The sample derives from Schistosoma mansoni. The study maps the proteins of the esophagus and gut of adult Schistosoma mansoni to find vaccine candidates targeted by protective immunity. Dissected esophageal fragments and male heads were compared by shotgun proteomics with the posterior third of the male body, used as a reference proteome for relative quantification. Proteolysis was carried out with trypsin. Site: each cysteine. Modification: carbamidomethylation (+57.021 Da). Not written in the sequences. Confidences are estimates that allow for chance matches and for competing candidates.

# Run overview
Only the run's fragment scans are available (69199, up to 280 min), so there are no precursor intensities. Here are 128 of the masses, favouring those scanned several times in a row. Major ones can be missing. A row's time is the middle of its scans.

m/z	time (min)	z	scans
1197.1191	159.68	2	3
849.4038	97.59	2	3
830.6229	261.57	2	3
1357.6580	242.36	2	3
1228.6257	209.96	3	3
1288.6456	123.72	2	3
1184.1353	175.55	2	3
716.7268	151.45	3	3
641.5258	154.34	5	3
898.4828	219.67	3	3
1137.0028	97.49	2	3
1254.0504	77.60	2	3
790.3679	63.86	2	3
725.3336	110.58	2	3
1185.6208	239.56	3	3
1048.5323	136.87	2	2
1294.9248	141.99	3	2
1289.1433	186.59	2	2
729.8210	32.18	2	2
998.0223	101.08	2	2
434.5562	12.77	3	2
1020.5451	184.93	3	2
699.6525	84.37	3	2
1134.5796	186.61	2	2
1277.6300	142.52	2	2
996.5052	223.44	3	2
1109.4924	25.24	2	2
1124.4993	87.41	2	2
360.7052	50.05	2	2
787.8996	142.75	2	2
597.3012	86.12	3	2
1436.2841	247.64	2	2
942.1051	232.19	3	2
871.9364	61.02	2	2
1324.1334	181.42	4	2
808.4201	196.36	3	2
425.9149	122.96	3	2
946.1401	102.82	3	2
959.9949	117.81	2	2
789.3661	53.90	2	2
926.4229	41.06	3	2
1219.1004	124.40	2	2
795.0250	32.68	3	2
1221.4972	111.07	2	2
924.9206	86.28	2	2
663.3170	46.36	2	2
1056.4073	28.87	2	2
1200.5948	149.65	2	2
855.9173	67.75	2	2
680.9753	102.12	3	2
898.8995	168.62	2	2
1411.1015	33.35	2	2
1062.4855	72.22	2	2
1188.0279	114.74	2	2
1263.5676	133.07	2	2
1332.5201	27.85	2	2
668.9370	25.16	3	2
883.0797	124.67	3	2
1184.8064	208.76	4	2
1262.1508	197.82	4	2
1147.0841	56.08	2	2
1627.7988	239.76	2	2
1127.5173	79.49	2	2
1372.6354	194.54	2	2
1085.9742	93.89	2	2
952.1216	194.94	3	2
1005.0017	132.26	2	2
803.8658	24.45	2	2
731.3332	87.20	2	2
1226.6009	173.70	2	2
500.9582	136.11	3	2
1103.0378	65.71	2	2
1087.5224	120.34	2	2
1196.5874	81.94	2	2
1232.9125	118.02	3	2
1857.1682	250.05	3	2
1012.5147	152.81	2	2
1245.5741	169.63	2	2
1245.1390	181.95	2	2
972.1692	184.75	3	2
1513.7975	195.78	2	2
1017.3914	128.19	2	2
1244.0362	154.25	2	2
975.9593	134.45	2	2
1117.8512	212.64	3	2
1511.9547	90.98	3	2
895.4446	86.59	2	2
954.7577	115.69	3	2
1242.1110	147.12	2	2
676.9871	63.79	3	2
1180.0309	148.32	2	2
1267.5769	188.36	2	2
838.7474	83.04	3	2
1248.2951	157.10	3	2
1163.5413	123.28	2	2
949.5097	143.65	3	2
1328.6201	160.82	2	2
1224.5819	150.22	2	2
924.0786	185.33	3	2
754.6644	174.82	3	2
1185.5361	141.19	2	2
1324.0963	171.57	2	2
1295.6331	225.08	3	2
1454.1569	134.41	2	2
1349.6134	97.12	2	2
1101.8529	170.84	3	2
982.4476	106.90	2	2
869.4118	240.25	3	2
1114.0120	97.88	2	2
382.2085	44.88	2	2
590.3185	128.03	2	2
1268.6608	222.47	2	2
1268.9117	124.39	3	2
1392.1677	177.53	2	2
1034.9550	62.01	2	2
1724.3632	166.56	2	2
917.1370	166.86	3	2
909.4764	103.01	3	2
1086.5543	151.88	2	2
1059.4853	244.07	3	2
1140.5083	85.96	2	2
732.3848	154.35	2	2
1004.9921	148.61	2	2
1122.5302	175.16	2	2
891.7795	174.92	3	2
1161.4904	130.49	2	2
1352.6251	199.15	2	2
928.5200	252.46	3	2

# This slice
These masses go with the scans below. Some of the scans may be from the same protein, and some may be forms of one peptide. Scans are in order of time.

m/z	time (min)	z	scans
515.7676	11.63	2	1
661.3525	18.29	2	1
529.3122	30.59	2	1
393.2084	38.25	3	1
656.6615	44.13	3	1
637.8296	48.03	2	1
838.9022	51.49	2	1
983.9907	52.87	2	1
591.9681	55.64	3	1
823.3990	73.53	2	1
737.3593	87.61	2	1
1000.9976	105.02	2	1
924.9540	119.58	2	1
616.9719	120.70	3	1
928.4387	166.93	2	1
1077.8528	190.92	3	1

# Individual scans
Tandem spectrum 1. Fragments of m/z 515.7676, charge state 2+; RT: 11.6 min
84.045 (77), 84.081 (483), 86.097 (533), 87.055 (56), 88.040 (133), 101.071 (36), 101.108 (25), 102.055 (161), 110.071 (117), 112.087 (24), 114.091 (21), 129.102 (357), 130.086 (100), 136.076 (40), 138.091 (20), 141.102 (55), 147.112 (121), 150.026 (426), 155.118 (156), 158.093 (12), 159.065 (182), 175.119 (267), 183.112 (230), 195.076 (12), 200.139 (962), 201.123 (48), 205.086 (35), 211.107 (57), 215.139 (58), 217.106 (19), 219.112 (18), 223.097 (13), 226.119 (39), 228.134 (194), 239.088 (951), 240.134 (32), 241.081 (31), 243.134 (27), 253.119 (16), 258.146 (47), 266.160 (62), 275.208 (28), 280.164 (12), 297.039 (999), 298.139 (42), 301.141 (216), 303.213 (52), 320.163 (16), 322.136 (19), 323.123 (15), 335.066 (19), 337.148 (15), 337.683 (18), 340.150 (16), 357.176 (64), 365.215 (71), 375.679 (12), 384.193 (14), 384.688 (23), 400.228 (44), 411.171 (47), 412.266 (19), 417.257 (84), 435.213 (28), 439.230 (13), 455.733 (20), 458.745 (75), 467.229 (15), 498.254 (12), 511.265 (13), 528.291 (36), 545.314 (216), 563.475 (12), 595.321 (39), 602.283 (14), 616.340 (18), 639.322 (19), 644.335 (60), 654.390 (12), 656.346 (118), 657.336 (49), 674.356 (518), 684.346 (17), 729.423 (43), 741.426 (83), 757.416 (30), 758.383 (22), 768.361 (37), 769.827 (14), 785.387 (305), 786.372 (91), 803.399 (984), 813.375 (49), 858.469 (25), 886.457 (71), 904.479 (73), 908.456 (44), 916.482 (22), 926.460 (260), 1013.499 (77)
Labelled peaks:
175.119  y_1 +R
303.213  y_2 +K
417.257  y_3 +N
545.314  y_4 +Q
674.356  y_5 +E
337.683  y_5++
803.399  y_6 +E
916.482  y_7 +L
458.745  y_7++
228.134  b_2 +NL
357.176  b_3 +E
158.093  y_1-NH3
400.228  y_3-NH3
528.291  y_4-NH3
656.346  y_5-H2O
657.336  y_5-NH3
785.387  y_6-H2O
786.372  y_6-NH3
211.107  b_2-NH3
340.150  b_3-NH3
87.055  a_1
200.139  a_2
215.139  internal LE-CO
243.134  internal LE
84.045  immonium E-H2O
84.081  immonium K-NH3
86.097  immonium L/I
101.071  immonium Q
101.108  immonium K
102.055  immonium E
112.087  immonium R-NH3
Candidate sequences:
- NLEEQNKR (very high, 99%)
Protein: Paramyosin (A0A3Q0KIP4)

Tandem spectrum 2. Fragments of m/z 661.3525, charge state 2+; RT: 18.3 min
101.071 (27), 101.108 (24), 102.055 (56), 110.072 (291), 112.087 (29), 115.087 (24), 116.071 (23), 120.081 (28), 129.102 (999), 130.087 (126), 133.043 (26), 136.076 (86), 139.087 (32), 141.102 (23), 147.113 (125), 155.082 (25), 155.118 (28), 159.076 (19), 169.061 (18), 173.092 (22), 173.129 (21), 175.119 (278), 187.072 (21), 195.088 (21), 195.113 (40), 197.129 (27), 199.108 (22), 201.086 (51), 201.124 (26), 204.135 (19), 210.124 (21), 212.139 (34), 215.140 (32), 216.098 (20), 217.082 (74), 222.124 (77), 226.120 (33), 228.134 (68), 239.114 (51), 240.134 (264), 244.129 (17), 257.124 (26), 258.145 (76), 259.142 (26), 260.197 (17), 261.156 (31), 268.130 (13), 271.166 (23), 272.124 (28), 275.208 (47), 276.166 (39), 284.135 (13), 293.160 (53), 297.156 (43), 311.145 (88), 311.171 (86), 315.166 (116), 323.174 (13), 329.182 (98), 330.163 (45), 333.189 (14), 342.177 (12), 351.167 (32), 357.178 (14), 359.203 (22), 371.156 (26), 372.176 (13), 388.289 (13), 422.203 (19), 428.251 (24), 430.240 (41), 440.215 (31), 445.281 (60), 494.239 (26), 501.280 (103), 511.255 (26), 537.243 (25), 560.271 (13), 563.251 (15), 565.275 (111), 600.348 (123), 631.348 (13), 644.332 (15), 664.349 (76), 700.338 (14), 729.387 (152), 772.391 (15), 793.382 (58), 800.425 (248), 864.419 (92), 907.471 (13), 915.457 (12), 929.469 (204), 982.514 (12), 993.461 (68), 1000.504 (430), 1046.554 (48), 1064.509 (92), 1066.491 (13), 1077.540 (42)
Labelled peaks:
147.113  y_1 +K
275.208  y_2 +K
388.289  y_3 +L
1046.554  y_9
563.251  b_5
129.102  y_1-H2O
130.087  y_1-NH3
212.139  b_2-CH4SO
330.163  b_6-NH3++
101.108  a_1
102.055  immonium E
Candidate sequences:
- KM[Oxidation]SAEIEELKK (high, 90%)
Protein: Paramyosin (A0A3Q0KIP4)
Probably co-isolated: EKAEAEVAAM[Oxidation]TR [z=2] - y_1 175.119, b_2 258.145, y_2 276.166, b_3 329.182, y_4 494.239, y_5 565.275, y_6 664.349, y_7 793.382, y_8 864.419, y_9 993.461, y_10 1064.509

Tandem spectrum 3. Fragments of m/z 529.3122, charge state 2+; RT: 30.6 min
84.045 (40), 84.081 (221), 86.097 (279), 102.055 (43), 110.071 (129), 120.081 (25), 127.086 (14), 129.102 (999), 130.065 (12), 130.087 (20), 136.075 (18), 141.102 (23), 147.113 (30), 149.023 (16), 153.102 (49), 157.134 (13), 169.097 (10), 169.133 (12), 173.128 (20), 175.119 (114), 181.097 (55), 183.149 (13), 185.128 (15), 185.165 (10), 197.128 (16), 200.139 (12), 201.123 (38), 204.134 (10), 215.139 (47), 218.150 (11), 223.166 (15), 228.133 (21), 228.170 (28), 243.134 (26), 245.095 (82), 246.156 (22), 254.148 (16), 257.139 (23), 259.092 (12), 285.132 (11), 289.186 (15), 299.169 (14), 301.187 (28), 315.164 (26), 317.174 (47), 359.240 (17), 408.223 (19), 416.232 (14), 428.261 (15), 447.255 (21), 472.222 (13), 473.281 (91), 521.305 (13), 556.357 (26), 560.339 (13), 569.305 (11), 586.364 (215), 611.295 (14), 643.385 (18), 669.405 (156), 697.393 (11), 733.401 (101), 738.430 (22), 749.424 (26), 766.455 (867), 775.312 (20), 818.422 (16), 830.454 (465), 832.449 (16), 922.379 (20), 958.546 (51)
Labelled peaks:
175.119  y_1 +R
246.156  y_2 +A
359.240  y_3 +I
473.281  y_4 +N
586.364  y_5 +L
733.401  y_6 +M[Oxidation]
830.454  y_7 +P
958.546  y_8 +K
228.170  b_2 +VK
669.405  y_6-CH4SO
766.455  y_7-CH4SO
299.169  internal NIA
472.222  internal PM[Oxidation]LN
84.081  immonium K-NH3
86.097  immonium L/I
Candidate sequences:
- VKPM[Oxidation]LNIAR (very high, 99%)
Protein: Paramyosin (A0A3Q0KIP4)

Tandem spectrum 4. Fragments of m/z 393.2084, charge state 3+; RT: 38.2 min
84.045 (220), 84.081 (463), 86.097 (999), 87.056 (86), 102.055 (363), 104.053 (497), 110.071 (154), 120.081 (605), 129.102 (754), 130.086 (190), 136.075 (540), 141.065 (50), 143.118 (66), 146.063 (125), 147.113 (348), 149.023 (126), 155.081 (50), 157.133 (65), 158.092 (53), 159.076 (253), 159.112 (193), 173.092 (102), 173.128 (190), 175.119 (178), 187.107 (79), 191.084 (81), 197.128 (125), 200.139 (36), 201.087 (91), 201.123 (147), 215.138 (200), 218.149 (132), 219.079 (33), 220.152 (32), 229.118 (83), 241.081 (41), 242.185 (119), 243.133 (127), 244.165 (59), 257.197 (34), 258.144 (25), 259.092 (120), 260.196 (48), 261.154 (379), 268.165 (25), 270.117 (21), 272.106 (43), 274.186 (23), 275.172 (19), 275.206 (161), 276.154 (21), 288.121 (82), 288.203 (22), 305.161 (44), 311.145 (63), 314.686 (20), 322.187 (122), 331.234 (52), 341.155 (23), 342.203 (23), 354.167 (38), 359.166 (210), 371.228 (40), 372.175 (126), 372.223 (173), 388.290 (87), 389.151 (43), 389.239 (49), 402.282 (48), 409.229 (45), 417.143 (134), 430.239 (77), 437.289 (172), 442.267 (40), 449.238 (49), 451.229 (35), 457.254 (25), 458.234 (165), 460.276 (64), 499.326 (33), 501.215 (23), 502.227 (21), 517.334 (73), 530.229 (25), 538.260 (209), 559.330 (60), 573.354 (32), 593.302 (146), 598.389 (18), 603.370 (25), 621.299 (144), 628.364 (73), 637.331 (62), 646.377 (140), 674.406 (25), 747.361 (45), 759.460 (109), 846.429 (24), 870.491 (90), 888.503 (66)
Against scan 2, this peptide measures about 144.09 Da lighter. Recurring here: scan 2's y_1, y_2 and y_3.
Labelled peaks:
147.113  y_1 +K
275.206  y_2 +K
388.290  y_3 +L
517.334  y_4 +E
646.377  y_5 +E
759.460  y_6 +I
888.503  y_7 +E
219.079  b_2 +MS
129.102  y_1-H2O
130.086  y_1-NH3
257.197  y_2-H2O
499.326  y_4-H2O
628.364  y_5-H2O
314.686  y_5-H2O++
371.228  y_6-H2O++
870.491  y_7-H2O
272.106  b_3-H2O
191.084  a_2
288.121  internal SAE
354.167  internal EIE-H2O
372.175  internal EIE
501.215  internal EIEE
84.045  immonium E-H2O
84.081  immonium K-NH3
86.097  immonium L/I
102.055  immonium E
104.053  immonium M
Candidate sequences:
- MSAEIEELKK (very high, 99%)
Protein: Paramyosin (A0A3Q0KIP4)

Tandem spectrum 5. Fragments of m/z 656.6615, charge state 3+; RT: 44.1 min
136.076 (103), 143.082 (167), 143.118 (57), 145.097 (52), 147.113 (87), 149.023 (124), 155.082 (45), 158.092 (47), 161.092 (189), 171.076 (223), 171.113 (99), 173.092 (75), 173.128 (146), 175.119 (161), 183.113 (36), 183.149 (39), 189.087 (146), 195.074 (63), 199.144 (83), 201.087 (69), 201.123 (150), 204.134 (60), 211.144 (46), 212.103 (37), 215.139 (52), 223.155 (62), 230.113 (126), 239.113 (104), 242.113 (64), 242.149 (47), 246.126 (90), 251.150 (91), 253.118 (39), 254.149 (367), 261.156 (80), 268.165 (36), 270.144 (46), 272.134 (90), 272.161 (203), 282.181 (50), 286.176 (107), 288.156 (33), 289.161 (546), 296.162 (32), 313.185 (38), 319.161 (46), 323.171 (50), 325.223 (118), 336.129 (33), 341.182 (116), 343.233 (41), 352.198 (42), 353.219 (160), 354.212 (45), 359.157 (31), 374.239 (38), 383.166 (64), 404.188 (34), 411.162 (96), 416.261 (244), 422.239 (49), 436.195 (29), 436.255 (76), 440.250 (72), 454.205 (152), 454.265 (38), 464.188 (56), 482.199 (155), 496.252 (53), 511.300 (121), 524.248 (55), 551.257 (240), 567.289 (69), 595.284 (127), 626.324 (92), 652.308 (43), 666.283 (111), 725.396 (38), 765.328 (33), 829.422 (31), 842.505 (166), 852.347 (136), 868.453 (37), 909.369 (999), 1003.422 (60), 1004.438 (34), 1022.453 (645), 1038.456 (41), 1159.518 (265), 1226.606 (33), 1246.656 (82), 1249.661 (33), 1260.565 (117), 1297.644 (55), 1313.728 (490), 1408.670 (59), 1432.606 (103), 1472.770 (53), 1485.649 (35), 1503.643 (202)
Labelled peaks:
147.113  y_1 +K
261.156  y_2 +N
374.239  y_3 +L
511.300  y_4 +H
626.324  y_5 +N[Deamidated]
725.396  y_6 +V
1226.606  y_10
1297.644  y_11 +A
230.113  b_2 +TQ
359.157  b_3 +E
1408.670  y_12-NH3
212.103  b_2-H2O
Candidate sequences:
- TQEALQAEEDKVN[Deamidated]HLNK (high, 90%)
Protein: Paramyosin (A0A3Q0KIP4)

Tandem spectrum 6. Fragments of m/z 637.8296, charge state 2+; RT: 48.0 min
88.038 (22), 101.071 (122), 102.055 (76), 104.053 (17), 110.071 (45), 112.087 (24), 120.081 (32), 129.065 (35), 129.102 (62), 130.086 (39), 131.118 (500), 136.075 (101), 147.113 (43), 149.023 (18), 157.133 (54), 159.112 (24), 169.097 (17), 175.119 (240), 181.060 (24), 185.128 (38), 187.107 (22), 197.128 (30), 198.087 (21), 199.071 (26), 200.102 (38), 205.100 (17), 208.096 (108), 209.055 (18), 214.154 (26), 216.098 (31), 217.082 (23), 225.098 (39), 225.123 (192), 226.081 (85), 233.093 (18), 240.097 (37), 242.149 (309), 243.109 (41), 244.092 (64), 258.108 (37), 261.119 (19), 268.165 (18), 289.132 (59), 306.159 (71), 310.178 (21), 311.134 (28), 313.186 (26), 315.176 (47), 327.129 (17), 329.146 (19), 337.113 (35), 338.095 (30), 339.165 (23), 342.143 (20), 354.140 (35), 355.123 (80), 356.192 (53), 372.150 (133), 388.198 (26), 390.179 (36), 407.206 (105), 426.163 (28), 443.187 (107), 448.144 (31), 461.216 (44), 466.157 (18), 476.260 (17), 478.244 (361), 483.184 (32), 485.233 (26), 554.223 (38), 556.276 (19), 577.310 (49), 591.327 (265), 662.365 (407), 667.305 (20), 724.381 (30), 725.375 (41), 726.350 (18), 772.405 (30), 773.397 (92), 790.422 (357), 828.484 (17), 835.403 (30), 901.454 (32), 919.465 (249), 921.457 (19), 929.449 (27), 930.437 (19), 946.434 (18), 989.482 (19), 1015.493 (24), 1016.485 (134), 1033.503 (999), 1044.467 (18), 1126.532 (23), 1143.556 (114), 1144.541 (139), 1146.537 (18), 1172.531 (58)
Labelled peaks:
175.119  y_1 +R
306.159  y_2 +M
407.206  y_3 +T
478.244  y_4 +A
591.327  y_5 +I
662.365  y_6 +A
790.422  y_7 +Q
919.465  y_8 +E
1033.503  y_9 +N
242.149  b_2 +LQ
356.192  b_3 +N
485.233  b_4 +E
289.132  y_2-NH3
390.179  y_3-NH3
461.216  y_4-NH3
772.405  y_7-H2O
773.397  y_7-NH3
901.454  y_8-H2O
1015.493  y_9-H2O
1016.485  y_9-NH3
1143.556  y_10-H2O
1144.541  y_10-NH3
225.123  b_2-NH3
339.165  b_3-NH3
667.305  b_6-NH3
214.154  a_2
157.133  internal AI-CO
185.128  internal AI
200.102  internal QA
205.100  internal TM-CO
216.098  internal NE-CO
226.081  internal NE-H2O
233.093  internal TM
240.097  internal EQ-H2O
243.109  internal QN
244.092  internal NE
258.108  internal EQ
311.134  internal EQA-H2O
313.186  internal QAI
329.146  internal EQA
354.140  internal QNE-H2O
372.150  internal QNE
443.187  internal NEQA
101.071  immonium Q
102.055  immonium E
104.053  immonium M
112.087  immonium R-NH3
Candidate sequences:
- LQNEQAIATMR (very high, 99%)
Protein: Paramyosin (A0A3Q0KIP4)

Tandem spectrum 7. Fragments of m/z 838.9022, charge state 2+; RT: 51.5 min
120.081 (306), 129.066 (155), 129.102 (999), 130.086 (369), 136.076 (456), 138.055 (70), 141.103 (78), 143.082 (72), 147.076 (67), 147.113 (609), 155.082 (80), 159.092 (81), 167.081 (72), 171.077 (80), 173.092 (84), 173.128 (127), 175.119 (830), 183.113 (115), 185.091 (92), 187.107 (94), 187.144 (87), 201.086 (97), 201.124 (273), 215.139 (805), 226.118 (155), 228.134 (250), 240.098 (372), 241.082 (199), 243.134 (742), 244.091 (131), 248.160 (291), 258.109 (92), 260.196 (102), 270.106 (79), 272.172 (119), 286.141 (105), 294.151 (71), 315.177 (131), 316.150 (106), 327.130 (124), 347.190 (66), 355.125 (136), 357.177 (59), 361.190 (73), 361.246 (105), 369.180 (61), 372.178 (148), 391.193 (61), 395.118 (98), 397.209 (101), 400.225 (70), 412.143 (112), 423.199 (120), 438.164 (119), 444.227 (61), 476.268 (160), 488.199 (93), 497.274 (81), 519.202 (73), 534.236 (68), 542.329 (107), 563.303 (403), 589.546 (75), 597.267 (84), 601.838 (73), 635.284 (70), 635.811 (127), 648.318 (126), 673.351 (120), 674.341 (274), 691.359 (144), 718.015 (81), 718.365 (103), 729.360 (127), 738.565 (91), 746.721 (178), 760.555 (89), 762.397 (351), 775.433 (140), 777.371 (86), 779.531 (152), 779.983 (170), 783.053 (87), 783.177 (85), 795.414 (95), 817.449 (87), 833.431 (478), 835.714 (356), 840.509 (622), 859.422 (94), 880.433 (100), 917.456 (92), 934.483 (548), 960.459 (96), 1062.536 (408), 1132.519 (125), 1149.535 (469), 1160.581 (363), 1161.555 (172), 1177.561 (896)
Labelled peaks:
147.113  y_1 +K
248.160  y_2 +T
361.246  y_3 +L
476.268  y_4 +D
563.303  y_5 +S
691.359  y_6 +Q
762.397  y_7 +A
833.431  y_8 +A
934.483  y_9 +T
1062.536  y_11 +GA
1177.561  y_12 +D
243.134  b_2 +LE
372.178  b_3 +E
129.102  y_1-H2O
130.086  y_1-NH3
673.351  y_6-H2O
674.341  y_6-NH3
917.456  y_9-NH3
215.139  a_2
244.091  internal DGA
316.150  internal SDL
Candidate sequences:
- LEEQDGATAAQSDLTK (very high, 99%)
Protein: Paramyosin (A0A3Q0KIP4)

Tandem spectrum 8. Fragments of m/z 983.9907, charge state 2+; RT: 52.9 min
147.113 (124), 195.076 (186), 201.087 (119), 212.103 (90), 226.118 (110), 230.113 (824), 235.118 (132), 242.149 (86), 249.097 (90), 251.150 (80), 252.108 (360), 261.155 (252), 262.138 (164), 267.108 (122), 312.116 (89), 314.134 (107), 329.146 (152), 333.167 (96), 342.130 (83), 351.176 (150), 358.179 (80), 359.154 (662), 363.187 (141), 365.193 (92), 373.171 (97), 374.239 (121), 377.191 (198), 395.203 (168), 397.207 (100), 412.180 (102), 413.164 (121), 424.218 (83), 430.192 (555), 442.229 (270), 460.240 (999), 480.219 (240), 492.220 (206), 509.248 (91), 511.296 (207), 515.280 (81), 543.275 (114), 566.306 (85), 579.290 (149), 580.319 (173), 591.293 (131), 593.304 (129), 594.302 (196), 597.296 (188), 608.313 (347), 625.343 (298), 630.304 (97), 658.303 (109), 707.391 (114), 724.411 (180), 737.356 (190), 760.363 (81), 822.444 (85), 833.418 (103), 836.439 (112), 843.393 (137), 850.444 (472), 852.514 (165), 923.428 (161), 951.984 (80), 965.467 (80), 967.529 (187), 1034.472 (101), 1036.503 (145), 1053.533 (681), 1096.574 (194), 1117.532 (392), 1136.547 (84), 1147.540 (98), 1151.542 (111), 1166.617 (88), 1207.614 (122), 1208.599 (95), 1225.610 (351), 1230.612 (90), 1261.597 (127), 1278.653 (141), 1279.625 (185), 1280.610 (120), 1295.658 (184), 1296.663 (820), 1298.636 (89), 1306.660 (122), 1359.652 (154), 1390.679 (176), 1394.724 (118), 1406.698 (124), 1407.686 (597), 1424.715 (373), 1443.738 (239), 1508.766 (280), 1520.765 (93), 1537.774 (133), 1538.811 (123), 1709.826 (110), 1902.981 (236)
Compared with scan 5, this peptide measures about 1.00 Da lighter. The peaks in common include scan 5's b_2, b_3, y_1, y_2, y_3 and y_4. Shifted by that mass: that scan's y_6 to 724.411, y_10 to 1225.610, y_11 to 1296.663.
Labelled peaks:
147.113  y_1 +K
261.155  y_2 +N
374.239  y_3 +L
511.296  y_4 +H
625.343  y_5 +N
724.411  y_6 +V
967.529  y_8 +DK
1096.574  y_9 +E
1225.610  y_10 +E
1296.663  y_11 +A
1424.715  y_12 +Q
1537.774  y_13 +L
230.113  b_2 +TQ
359.154  b_3 +E
430.192  b_4 +A
543.275  b_5 +L
608.313  y_5-NH3
1207.614  y_10-H2O
1208.599  y_10-NH3
1278.653  y_11-H2O
1279.625  y_11-NH3
1406.698  y_12-H2O
1407.686  y_12-NH3
1520.765  y_13-NH3
212.103  b_2-H2O
342.130  b_3-NH3
412.180  b_4-H2O
413.164  b_4-NH3
515.280  a_5
201.087  internal EA
242.149  internal LQ
251.150  internal HL
252.108  internal NH
329.146  internal QEA
351.176  internal VNH
365.193  internal NHL
373.171  internal EDK
442.229  internal QEAL
Candidate sequences:
- TQEALQAEEDKVNHLNK (very high, 99%)
Protein: Paramyosin (A0A3Q0KIP4)

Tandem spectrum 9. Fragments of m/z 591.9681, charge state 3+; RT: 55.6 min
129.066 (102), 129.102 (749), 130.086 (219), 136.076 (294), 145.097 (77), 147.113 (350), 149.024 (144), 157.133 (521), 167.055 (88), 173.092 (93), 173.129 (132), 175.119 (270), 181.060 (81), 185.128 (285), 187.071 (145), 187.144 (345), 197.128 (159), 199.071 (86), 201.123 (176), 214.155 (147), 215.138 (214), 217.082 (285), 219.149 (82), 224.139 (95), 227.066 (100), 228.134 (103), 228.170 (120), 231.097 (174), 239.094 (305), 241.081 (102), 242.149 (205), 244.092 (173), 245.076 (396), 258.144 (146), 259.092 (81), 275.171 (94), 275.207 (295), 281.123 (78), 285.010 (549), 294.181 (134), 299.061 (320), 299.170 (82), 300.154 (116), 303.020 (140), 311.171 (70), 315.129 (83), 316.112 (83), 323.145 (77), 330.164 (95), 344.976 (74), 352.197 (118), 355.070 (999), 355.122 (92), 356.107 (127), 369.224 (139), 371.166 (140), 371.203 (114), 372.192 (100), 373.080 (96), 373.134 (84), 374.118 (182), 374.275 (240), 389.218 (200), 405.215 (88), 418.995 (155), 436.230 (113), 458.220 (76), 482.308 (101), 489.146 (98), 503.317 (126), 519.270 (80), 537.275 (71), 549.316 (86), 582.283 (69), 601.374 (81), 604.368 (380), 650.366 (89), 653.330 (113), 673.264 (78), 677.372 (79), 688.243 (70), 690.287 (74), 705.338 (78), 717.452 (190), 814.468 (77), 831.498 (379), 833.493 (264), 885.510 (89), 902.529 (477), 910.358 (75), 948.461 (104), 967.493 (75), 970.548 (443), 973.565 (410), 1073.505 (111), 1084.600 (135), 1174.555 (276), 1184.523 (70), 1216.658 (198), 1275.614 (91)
Labelled peaks:
147.113  y_1 +K
275.207  y_2 +K
374.275  y_3 +V
503.317  y_4 +E
604.368  y_5 +T
717.452  y_6 +L
831.498  y_7 +N
902.529  y_8 +A
973.565  y_9 +A
1216.658  y_11 +DQ
185.128  b_2 +LA
300.154  b_3 +D
673.264  b_6 +EED
129.102  y_1-H2O
130.086  y_1-NH3
814.468  y_7-NH3
885.510  y_8-NH3
1084.600  y_10-NH3
157.133  a_2
299.170  internal ANL
315.129  internal DQA
316.112  internal ADE
330.164  internal TEV
355.122  internal EDQ-H2O
356.107  internal DEE-H2O
373.134  internal EDQ
374.118  internal DEE
458.220  internal NLTE
489.146  internal DEED
Candidate sequences:
- LADEEDQAANLTEVKK (very high, 99%)
Protein: Paramyosin (A0A3Q0KIP4)

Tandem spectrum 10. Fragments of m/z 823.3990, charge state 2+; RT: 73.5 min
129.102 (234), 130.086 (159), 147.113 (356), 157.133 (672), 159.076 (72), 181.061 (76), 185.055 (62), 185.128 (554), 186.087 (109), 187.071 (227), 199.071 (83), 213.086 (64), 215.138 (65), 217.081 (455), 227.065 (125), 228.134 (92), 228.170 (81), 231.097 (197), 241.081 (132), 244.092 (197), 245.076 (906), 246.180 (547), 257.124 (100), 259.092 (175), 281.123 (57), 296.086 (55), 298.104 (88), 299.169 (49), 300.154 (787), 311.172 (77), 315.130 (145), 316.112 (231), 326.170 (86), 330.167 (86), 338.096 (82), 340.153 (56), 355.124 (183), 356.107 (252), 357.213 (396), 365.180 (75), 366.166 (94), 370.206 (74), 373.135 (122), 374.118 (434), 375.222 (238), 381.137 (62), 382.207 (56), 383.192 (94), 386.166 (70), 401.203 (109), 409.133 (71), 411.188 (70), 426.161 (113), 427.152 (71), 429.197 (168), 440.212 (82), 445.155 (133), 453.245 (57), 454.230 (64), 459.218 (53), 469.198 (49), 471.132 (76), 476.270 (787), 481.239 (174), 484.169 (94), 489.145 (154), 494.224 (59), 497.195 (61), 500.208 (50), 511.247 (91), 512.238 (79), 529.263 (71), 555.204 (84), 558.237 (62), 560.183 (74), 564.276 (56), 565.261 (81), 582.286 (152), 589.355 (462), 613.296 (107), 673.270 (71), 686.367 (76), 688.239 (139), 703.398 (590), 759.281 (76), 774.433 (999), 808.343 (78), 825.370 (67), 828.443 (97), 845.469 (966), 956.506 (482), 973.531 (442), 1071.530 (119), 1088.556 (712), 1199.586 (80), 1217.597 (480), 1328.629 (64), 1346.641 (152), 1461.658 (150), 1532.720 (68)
Against scan 9, the neutral mass is about 128.10 Da lighter. The peaks in common include scan 9's b_2, b_3, b_6 and y_1. Moved by the same mass: scan 9's y_3 to 246.180 (y_2 here), y_4 to 375.222 (y_3 here), y_5 to 476.270 (y_4 here), y_6 to 589.355 (y_5 here), y_7 to 703.398 (y_6 here).
Labelled peaks:
147.113  y_1 +K
246.180  y_2 +V
375.222  y_3 +E
476.270  y_4 +T
589.355  y_5 +L
703.398  y_6 +N
774.433  y_7 +A
845.469  y_8 +A
973.531  y_9 +Q
1088.556  y_10 +D
1217.597  y_11 +E
1346.641  y_12 +E
1461.658  y_13 +D
185.128  b_2 +LA
300.154  b_3 +D
429.197  b_4 +E
558.237  b_5 +E
673.270  b_6 +D
129.102  y_1-H2O
130.086  y_1-NH3
228.170  y_2-H2O
357.213  y_3-H2O
686.367  y_6-NH3
828.443  y_8-NH3
956.506  y_9-NH3
1071.530  y_10-NH3
1199.586  y_11-H2O
1328.629  y_12-H2O
411.188  b_4-H2O
157.133  a_2
401.203  a_4
159.076  internal AD-CO
186.087  internal AN
187.071  internal AD
213.086  internal TE-H2O
215.138  internal LT
217.081  internal DE-CO
227.065  internal DE-H2O
228.134  internal NL
231.097  internal TE
241.081  internal EE-H2O
244.092  internal DQ
245.076  internal DE
257.124  internal AAN
259.092  internal EE
298.104  internal ADE-H2O
299.169  internal ANL
315.130  internal DQA
316.112  internal ADE
330.167  internal TEV
355.124  internal EDQ-H2O
356.107  internal DEE-H2O
370.206  internal AANL
373.135  internal EDQ
374.118  internal DEE
386.166  internal DQAA
445.155  internal ADEE
489.145  internal DEED
Candidate sequences:
- LADEEDQAANLTEVK (very high, 99%)
Protein: Paramyosin (A0A3Q0KIP4)

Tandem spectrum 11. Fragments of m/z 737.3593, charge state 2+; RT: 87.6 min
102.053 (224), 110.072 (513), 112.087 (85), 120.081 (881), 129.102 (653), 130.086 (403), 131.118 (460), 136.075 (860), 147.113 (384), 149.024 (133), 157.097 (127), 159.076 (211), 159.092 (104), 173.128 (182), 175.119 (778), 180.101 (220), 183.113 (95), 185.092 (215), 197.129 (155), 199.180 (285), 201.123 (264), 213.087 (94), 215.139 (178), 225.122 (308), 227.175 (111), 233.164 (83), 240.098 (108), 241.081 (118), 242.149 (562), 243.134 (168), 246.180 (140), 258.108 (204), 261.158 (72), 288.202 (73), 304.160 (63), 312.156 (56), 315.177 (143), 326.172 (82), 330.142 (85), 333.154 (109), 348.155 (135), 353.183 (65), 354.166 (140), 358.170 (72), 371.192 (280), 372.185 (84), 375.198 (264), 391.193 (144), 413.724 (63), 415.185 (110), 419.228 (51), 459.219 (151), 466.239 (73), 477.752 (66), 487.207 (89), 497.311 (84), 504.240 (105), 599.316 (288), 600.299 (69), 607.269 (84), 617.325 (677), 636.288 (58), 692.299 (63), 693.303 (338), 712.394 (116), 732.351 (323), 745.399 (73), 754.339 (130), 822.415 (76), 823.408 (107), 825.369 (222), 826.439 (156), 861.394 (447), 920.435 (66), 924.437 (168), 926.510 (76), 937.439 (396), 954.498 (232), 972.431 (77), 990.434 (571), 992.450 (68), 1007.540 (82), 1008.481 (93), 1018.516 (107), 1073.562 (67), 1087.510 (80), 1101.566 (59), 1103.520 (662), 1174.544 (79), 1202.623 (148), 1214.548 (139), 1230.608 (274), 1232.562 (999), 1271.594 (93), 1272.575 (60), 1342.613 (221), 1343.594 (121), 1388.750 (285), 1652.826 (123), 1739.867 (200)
Labelled peaks:
175.119  y_1 +R
304.160  y_2 +E
375.198  y_3 +A
504.240  y_4 +E
617.325  y_5 +L
732.351  y_6 +D
861.394  y_7 +E
990.434  y_8 +E
1103.520  y_9 +L
1232.562  y_10 +E
242.149  b_2 +IQ
371.192  b_3 +E
358.170  y_3-NH3
599.316  y_5-H2O
600.299  y_5-NH3
972.431  y_8-H2O
1214.548  y_10-H2O
1342.613  y_11-H2O
1343.594  y_11-NH3
225.122  b_2-NH3
353.183  b_3-H2O
354.166  b_3-NH3
112.087  immonium R-NH3
Candidate sequences:
- IQELEEDLEAER (very high, 99%)
Protein: Paramyosin (A0A3Q0KIP4)

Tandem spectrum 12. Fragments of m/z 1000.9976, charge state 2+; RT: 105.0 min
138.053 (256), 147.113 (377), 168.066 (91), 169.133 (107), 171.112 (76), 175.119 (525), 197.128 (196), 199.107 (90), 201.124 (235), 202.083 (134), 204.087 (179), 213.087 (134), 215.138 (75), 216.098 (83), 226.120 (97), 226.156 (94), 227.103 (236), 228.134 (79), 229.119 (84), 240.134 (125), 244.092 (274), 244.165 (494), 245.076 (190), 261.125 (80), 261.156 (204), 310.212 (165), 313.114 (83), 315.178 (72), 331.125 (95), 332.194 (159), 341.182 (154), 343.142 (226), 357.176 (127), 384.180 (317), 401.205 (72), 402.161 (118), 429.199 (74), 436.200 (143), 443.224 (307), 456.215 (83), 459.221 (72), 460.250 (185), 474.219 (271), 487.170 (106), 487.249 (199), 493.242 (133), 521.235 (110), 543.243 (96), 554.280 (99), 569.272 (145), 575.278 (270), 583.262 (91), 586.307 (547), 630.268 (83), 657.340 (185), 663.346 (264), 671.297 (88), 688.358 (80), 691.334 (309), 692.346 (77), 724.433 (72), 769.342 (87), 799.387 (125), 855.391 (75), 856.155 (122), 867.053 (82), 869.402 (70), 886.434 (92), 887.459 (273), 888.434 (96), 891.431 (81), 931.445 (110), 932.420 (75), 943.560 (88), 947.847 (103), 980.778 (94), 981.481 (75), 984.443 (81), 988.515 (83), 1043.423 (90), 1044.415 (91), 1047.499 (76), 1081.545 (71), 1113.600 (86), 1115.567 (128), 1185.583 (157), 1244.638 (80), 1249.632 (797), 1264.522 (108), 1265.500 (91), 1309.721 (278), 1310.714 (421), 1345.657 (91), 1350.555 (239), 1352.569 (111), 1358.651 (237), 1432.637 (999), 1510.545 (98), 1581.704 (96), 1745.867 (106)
Labelled peaks:
147.113  y_1 +K
261.156  y_2 +N
332.194  y_3 +A
460.250  y_4 +Q
575.278  y_5 +D
688.358  y_6 +L
931.445  y_8 +DQ
1115.567  y_10 +LA
1358.651  y_12 +NE
459.221  b_4
886.434  b_8
1185.583  b_11 +LAD
443.224  y_4-NH3
799.387  y_7-NH3
240.134  b_2-NH3
869.402  b_8-NH3
Candidate sequences:
- KQSDAINELADQLDQANK (very high, 99%)
Protein: Paramyosin (A0A3Q0KIP4)

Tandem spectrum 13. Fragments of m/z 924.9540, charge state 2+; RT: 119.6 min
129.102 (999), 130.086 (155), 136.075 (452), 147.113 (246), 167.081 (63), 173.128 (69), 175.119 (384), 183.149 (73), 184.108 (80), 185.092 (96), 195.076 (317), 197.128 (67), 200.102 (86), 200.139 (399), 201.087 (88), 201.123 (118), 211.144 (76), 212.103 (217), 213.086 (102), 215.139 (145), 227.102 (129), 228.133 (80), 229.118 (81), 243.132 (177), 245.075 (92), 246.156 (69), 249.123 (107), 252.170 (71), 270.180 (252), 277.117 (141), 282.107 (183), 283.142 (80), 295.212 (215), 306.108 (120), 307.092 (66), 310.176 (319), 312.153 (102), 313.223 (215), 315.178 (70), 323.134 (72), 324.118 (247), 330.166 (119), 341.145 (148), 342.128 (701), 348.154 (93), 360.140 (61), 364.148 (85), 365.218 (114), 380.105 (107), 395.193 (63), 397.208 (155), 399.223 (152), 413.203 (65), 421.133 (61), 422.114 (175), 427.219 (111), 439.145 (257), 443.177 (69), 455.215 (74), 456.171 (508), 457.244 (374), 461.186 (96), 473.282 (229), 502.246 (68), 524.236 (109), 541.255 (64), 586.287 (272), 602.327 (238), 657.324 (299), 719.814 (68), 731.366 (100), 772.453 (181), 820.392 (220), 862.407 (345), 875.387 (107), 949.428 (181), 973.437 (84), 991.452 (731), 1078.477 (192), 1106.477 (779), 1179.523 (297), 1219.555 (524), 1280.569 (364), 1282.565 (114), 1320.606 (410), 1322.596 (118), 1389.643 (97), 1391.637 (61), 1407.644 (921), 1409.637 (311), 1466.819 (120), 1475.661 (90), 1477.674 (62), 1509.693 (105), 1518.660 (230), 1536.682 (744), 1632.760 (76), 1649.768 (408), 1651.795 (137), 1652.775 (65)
Labelled peaks:
175.119  y_1 +R
246.156  y_2 +A
473.282  y_4 +NL
602.327  y_5 +E
731.366  y_6 +E
862.407  y_7 +M
991.452  y_8 +E
1106.477  y_9 +D
1219.555  y_10 +L
1320.606  y_11 +T
1407.644  y_12 +S
1536.682  y_13 +E
1649.768  y_14 +L
200.139  b_2 +AK
313.223  b_3 +L
973.437  y_8-H2O
1518.660  y_13-H2O
295.212  b_3-H2O
312.153  internal LES-H2O
330.166  internal LES
Candidate sequences:
- AKLESTLDEMEENLAR (very high, 99%)
Protein: Paramyosin (A0A3Q0KIP4)
Probably co-isolated: NPEDITTEEYAEFYK [z=2] - y_1 147.113, b_2 212.103, y_2 310.176, b_3 341.145, b_4 456.171, y_3 457.244, y_4 586.287, y_5 657.324, y_6 820.392, y_7 949.428, y_8 1078.477, y_9 1179.523, y_10 1280.569

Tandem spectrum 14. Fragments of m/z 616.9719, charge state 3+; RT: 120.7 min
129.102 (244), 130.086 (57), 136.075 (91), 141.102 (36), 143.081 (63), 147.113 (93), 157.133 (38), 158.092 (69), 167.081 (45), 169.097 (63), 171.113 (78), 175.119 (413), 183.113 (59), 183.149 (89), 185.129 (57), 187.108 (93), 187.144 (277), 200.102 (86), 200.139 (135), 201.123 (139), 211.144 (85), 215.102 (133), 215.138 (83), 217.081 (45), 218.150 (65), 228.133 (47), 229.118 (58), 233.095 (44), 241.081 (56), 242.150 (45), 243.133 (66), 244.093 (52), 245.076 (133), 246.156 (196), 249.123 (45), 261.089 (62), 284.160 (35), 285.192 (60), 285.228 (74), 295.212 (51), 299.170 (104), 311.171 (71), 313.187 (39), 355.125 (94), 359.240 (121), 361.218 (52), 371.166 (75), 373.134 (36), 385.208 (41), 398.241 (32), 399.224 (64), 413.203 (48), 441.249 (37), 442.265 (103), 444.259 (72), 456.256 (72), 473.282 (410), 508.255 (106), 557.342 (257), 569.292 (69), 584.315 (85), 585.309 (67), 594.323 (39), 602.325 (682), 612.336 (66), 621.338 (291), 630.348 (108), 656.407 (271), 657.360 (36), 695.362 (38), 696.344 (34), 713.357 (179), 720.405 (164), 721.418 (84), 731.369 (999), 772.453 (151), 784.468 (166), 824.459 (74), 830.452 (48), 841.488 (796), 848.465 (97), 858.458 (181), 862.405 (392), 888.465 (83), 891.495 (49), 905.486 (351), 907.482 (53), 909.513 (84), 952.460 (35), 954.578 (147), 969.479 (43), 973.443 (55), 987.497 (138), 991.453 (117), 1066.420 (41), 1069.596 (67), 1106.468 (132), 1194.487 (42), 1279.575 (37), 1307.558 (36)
The same neutral mass as scan 13, in a different charge state. Shared peaks include scan 13's y_1, y_2, y_4, y_5, y_6, y_7, y_8 and y_9.
Labelled peaks:
175.119  y_1 +R
246.156  y_2 +A
359.240  y_3 +L
473.282  y_4 +N
602.325  y_5 +E
731.369  y_6 +E
862.405  y_7 +M
991.453  y_8 +E
1106.468  y_9 +D
200.139  b_2 +AK
442.265  b_4 +LE
630.348  b_6 +ST
858.458  b_8 +LD
987.497  b_9 +E
158.092  y_1-NH3
456.256  y_4-NH3
584.315  y_5-H2O
713.357  y_6-H2O
973.443  y_8-H2O
183.113  b_2-NH3
295.212  b_3-H2O
612.336  b_6-H2O
969.479  b_9-H2O
285.228  a_3
157.133  internal LA-CO
185.129  internal LA
187.144  internal TL-CO
201.123  internal LD-CO
215.138  internal TL
217.081  internal ES
228.133  internal NL
229.118  internal LD
233.095  internal EM-CO
243.133  internal LE
244.093  internal EN
245.076  internal DE
261.089  internal EM
299.170  internal NLA
355.125  internal EEN-H2O
373.134  internal EEN
Candidate sequences:
- AKLESTLDEMEENLAR (very high, 99%)
Protein: Paramyosin (A0A3Q0KIP4)

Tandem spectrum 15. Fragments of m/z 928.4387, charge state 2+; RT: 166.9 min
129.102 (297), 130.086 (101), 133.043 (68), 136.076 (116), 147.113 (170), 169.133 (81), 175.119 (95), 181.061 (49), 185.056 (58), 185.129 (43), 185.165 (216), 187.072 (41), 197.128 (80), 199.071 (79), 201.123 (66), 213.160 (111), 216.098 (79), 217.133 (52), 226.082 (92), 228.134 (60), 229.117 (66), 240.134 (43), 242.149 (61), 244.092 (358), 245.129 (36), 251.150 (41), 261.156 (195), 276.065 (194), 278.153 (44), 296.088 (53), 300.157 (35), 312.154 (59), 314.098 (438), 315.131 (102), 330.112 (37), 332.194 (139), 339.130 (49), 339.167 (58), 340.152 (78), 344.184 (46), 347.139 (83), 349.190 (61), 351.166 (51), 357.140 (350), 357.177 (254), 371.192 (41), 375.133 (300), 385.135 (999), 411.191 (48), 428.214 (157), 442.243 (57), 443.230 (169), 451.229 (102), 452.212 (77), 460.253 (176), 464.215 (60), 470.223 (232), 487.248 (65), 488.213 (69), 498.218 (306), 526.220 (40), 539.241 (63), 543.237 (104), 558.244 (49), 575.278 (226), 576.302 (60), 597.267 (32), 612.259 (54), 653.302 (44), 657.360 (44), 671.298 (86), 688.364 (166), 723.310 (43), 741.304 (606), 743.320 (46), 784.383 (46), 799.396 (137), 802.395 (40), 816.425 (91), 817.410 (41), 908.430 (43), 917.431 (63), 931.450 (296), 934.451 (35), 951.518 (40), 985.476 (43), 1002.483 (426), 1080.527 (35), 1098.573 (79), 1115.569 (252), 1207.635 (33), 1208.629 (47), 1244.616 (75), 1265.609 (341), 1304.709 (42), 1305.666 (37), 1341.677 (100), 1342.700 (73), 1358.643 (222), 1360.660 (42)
Relative to scan 12, this peptide measures about 145.12 Da lighter. The peaks in common include scan 12's y_2, y_3, y_4, y_5, y_6, y_8, y_10 and y_12. Shifted by that mass: scan 12's b_4 to 314.098 (b_3 here), b_8 to 741.304 (b_7 here).
Labelled peaks:
147.113  y_1 +K
261.156  y_2 +N
332.194  y_3 +A
460.253  y_4 +Q
575.278  y_5 +D
688.364  y_6 +L
816.425  y_7 +Q
931.450  y_8 +D
1002.483  y_9 +A
1115.569  y_10 +L
1244.616  y_11 +E
1358.643  y_12 +N
199.071  b_2 +[Gln->pyro-Glu]-QS
314.098  b_3 +D
385.135  b_4 +A
498.218  b_5 +I
612.259  b_6 +N
741.304  b_7 +E
129.102  y_1-H2O
130.086  y_1-NH3
442.243  y_4-H2O
443.230  y_4-NH3
799.396  y_7-NH3
181.061  b_2-H2O
296.088  b_3-H2O
357.140  a_4
470.223  a_5
185.129  internal AI
187.072  internal DA
201.123  internal LD-CO
216.098  internal NE-CO
226.082  internal NE-H2O
228.134  internal IN
229.117  internal LD
242.149  internal QL
244.092  internal NE
300.157  internal DAI
315.131  internal ADQ
339.167  internal INE-H2O
357.177  internal INE
428.214  internal AINE
Candidate sequences:
- [Gln->pyro-Glu]-QSDAINELADQLDQANK (very high, 99%)
Protein: Paramyosin (A0A3Q0KIP4)

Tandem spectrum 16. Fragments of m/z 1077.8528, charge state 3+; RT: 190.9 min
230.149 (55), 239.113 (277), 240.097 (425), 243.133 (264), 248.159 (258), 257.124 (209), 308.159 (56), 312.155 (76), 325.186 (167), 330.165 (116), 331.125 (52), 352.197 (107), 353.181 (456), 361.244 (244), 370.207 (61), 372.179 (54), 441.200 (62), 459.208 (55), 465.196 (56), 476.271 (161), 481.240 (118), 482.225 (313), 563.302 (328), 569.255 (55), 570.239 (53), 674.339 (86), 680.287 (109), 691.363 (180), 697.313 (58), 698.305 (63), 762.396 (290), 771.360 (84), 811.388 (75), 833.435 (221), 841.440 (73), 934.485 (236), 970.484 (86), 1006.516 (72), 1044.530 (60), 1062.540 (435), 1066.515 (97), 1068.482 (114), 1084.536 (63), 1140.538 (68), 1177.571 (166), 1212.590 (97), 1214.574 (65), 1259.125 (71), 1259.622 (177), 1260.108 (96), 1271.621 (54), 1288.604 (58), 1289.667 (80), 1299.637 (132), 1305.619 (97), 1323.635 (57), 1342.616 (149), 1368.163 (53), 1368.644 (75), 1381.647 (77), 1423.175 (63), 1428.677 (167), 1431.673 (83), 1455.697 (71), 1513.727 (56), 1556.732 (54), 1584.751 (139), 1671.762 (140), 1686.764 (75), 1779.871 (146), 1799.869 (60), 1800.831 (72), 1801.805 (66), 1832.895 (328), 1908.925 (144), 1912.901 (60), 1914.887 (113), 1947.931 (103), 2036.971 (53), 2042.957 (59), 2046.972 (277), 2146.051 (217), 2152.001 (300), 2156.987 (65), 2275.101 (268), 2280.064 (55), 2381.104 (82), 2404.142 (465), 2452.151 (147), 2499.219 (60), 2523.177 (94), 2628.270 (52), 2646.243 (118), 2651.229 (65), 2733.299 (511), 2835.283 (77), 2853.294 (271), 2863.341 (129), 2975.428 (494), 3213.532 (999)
Relative to scan 7, the neutral mass is about 1554.75 Da heavier. Shared peaks include that scan's y_4, y_5, y_6, y_7, y_8, y_9, y_11 and y_12.
Labelled peaks:
248.159  y_2 +TK
361.244  y_3 +L
476.271  y_4 +D
563.302  y_5 +S
691.363  y_6 +Q
762.396  y_7 +A
833.435  y_8 +A
934.485  y_9 +T
1062.540  y_11 +GA
1177.571  y_12 +D
1305.619  y_13 +Q
1832.895  y_17
1947.931  y_18 +D
2046.972  y_19 +V
2146.051  y_20 +V
2275.101  y_21 +E
2404.142  y_22 +E
1259.125  y_23++ +L
1323.635  y_24++ +E
2733.299  y_25 +S
1431.673  y_26++ +E
2975.428  y_27 +L
257.124  b_2 +QQ
370.207  b_3 +L
230.149  y_2-H2O
674.339  y_6-NH3
1044.530  y_11-H2O
1288.604  y_13-NH3
2499.219  y_23-H2O
2628.270  y_24-H2O
239.113  b_2-H2O
240.097  b_2-NH3
352.197  b_3-H2O
353.181  b_3-NH3
481.240  b_4-H2O
482.225  b_4-NH3
569.255  b_5-NH3
697.313  b_6-H2O
811.388  b_7-NH3
1068.482  b_9-H2O
1381.647  b_12-H2O
1779.871  b_15-H2O
1908.925  b_16-H2O
2036.971  b_17-H2O
2152.001  b_18-H2O
2280.064  b_20-H2O
1140.538  b_20-H2O++
2381.104  b_21-H2O
2452.151  b_22-H2O
2523.177  b_23-H2O
2651.229  b_24-H2O
2853.294  b_26-H2O
243.133  internal LE
312.155  internal LES-H2O
330.165  internal LES
331.125  internal QSD
459.208  internal LESE
1259.622  y_23++ isotope
Candidate sequences:
- QQLESELEEVVDRLEEQDGATAAQSDLTK (very high, 99%)
Protein: Paramyosin (A0A3Q0KIP4)

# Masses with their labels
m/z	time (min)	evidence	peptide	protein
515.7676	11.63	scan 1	NLEEQNKR	Paramyosin (A0A3Q0KIP4)
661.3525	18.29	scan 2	KM[Oxidation]SAEIEELKK	Paramyosin (A0A3Q0KIP4)
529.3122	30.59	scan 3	VKPM[Oxidation]LNIAR	Paramyosin (A0A3Q0KIP4)
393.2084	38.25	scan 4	MSAEIEELKK	Paramyosin (A0A3Q0KIP4)
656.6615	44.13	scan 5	TQEALQAEEDKVN[Deamidated]HLNK	Paramyosin (A0A3Q0KIP4)
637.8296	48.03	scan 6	LQNEQAIATMR	Paramyosin (A0A3Q0KIP4)
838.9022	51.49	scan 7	LEEQDGATAAQSDLTK	Paramyosin (A0A3Q0KIP4)
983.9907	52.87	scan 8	TQEALQAEEDKVNHLNK	Paramyosin (A0A3Q0KIP4)
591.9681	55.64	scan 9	LADEEDQAANLTEVKK	Paramyosin (A0A3Q0KIP4)
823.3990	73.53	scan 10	LADEEDQAANLTEVK	Paramyosin (A0A3Q0KIP4)
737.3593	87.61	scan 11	IQELEEDLEAER	Paramyosin (A0A3Q0KIP4)
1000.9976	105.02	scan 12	KQSDAINELADQLDQANK	Paramyosin (A0A3Q0KIP4)
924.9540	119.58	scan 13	AKLESTLDEMEENLAR	Paramyosin (A0A3Q0KIP4)
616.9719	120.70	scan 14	AKLESTLDEMEENLAR	Paramyosin (A0A3Q0KIP4)
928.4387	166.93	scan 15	[Gln->pyro-Glu]-QSDAINELADQLDQANK	Paramyosin (A0A3Q0KIP4)
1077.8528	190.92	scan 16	QQLESELEEVVDRLEEQDGATAAQSDLTK	Paramyosin (A0A3Q0KIP4)

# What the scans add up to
- Scans 1, 2, 3, 4, 5, 6, 7, 8, 9, 10, 11, 12, 13, 14, 15 and 16: 14 peptides of Paramyosin (A0A3Q0KIP4). These scans cover residues 822-830, 912-938, 984-1008, 1011-1026, 1101-1112, 1123-1151, 1169-1179 and 1181-1198 of its 1946 residues.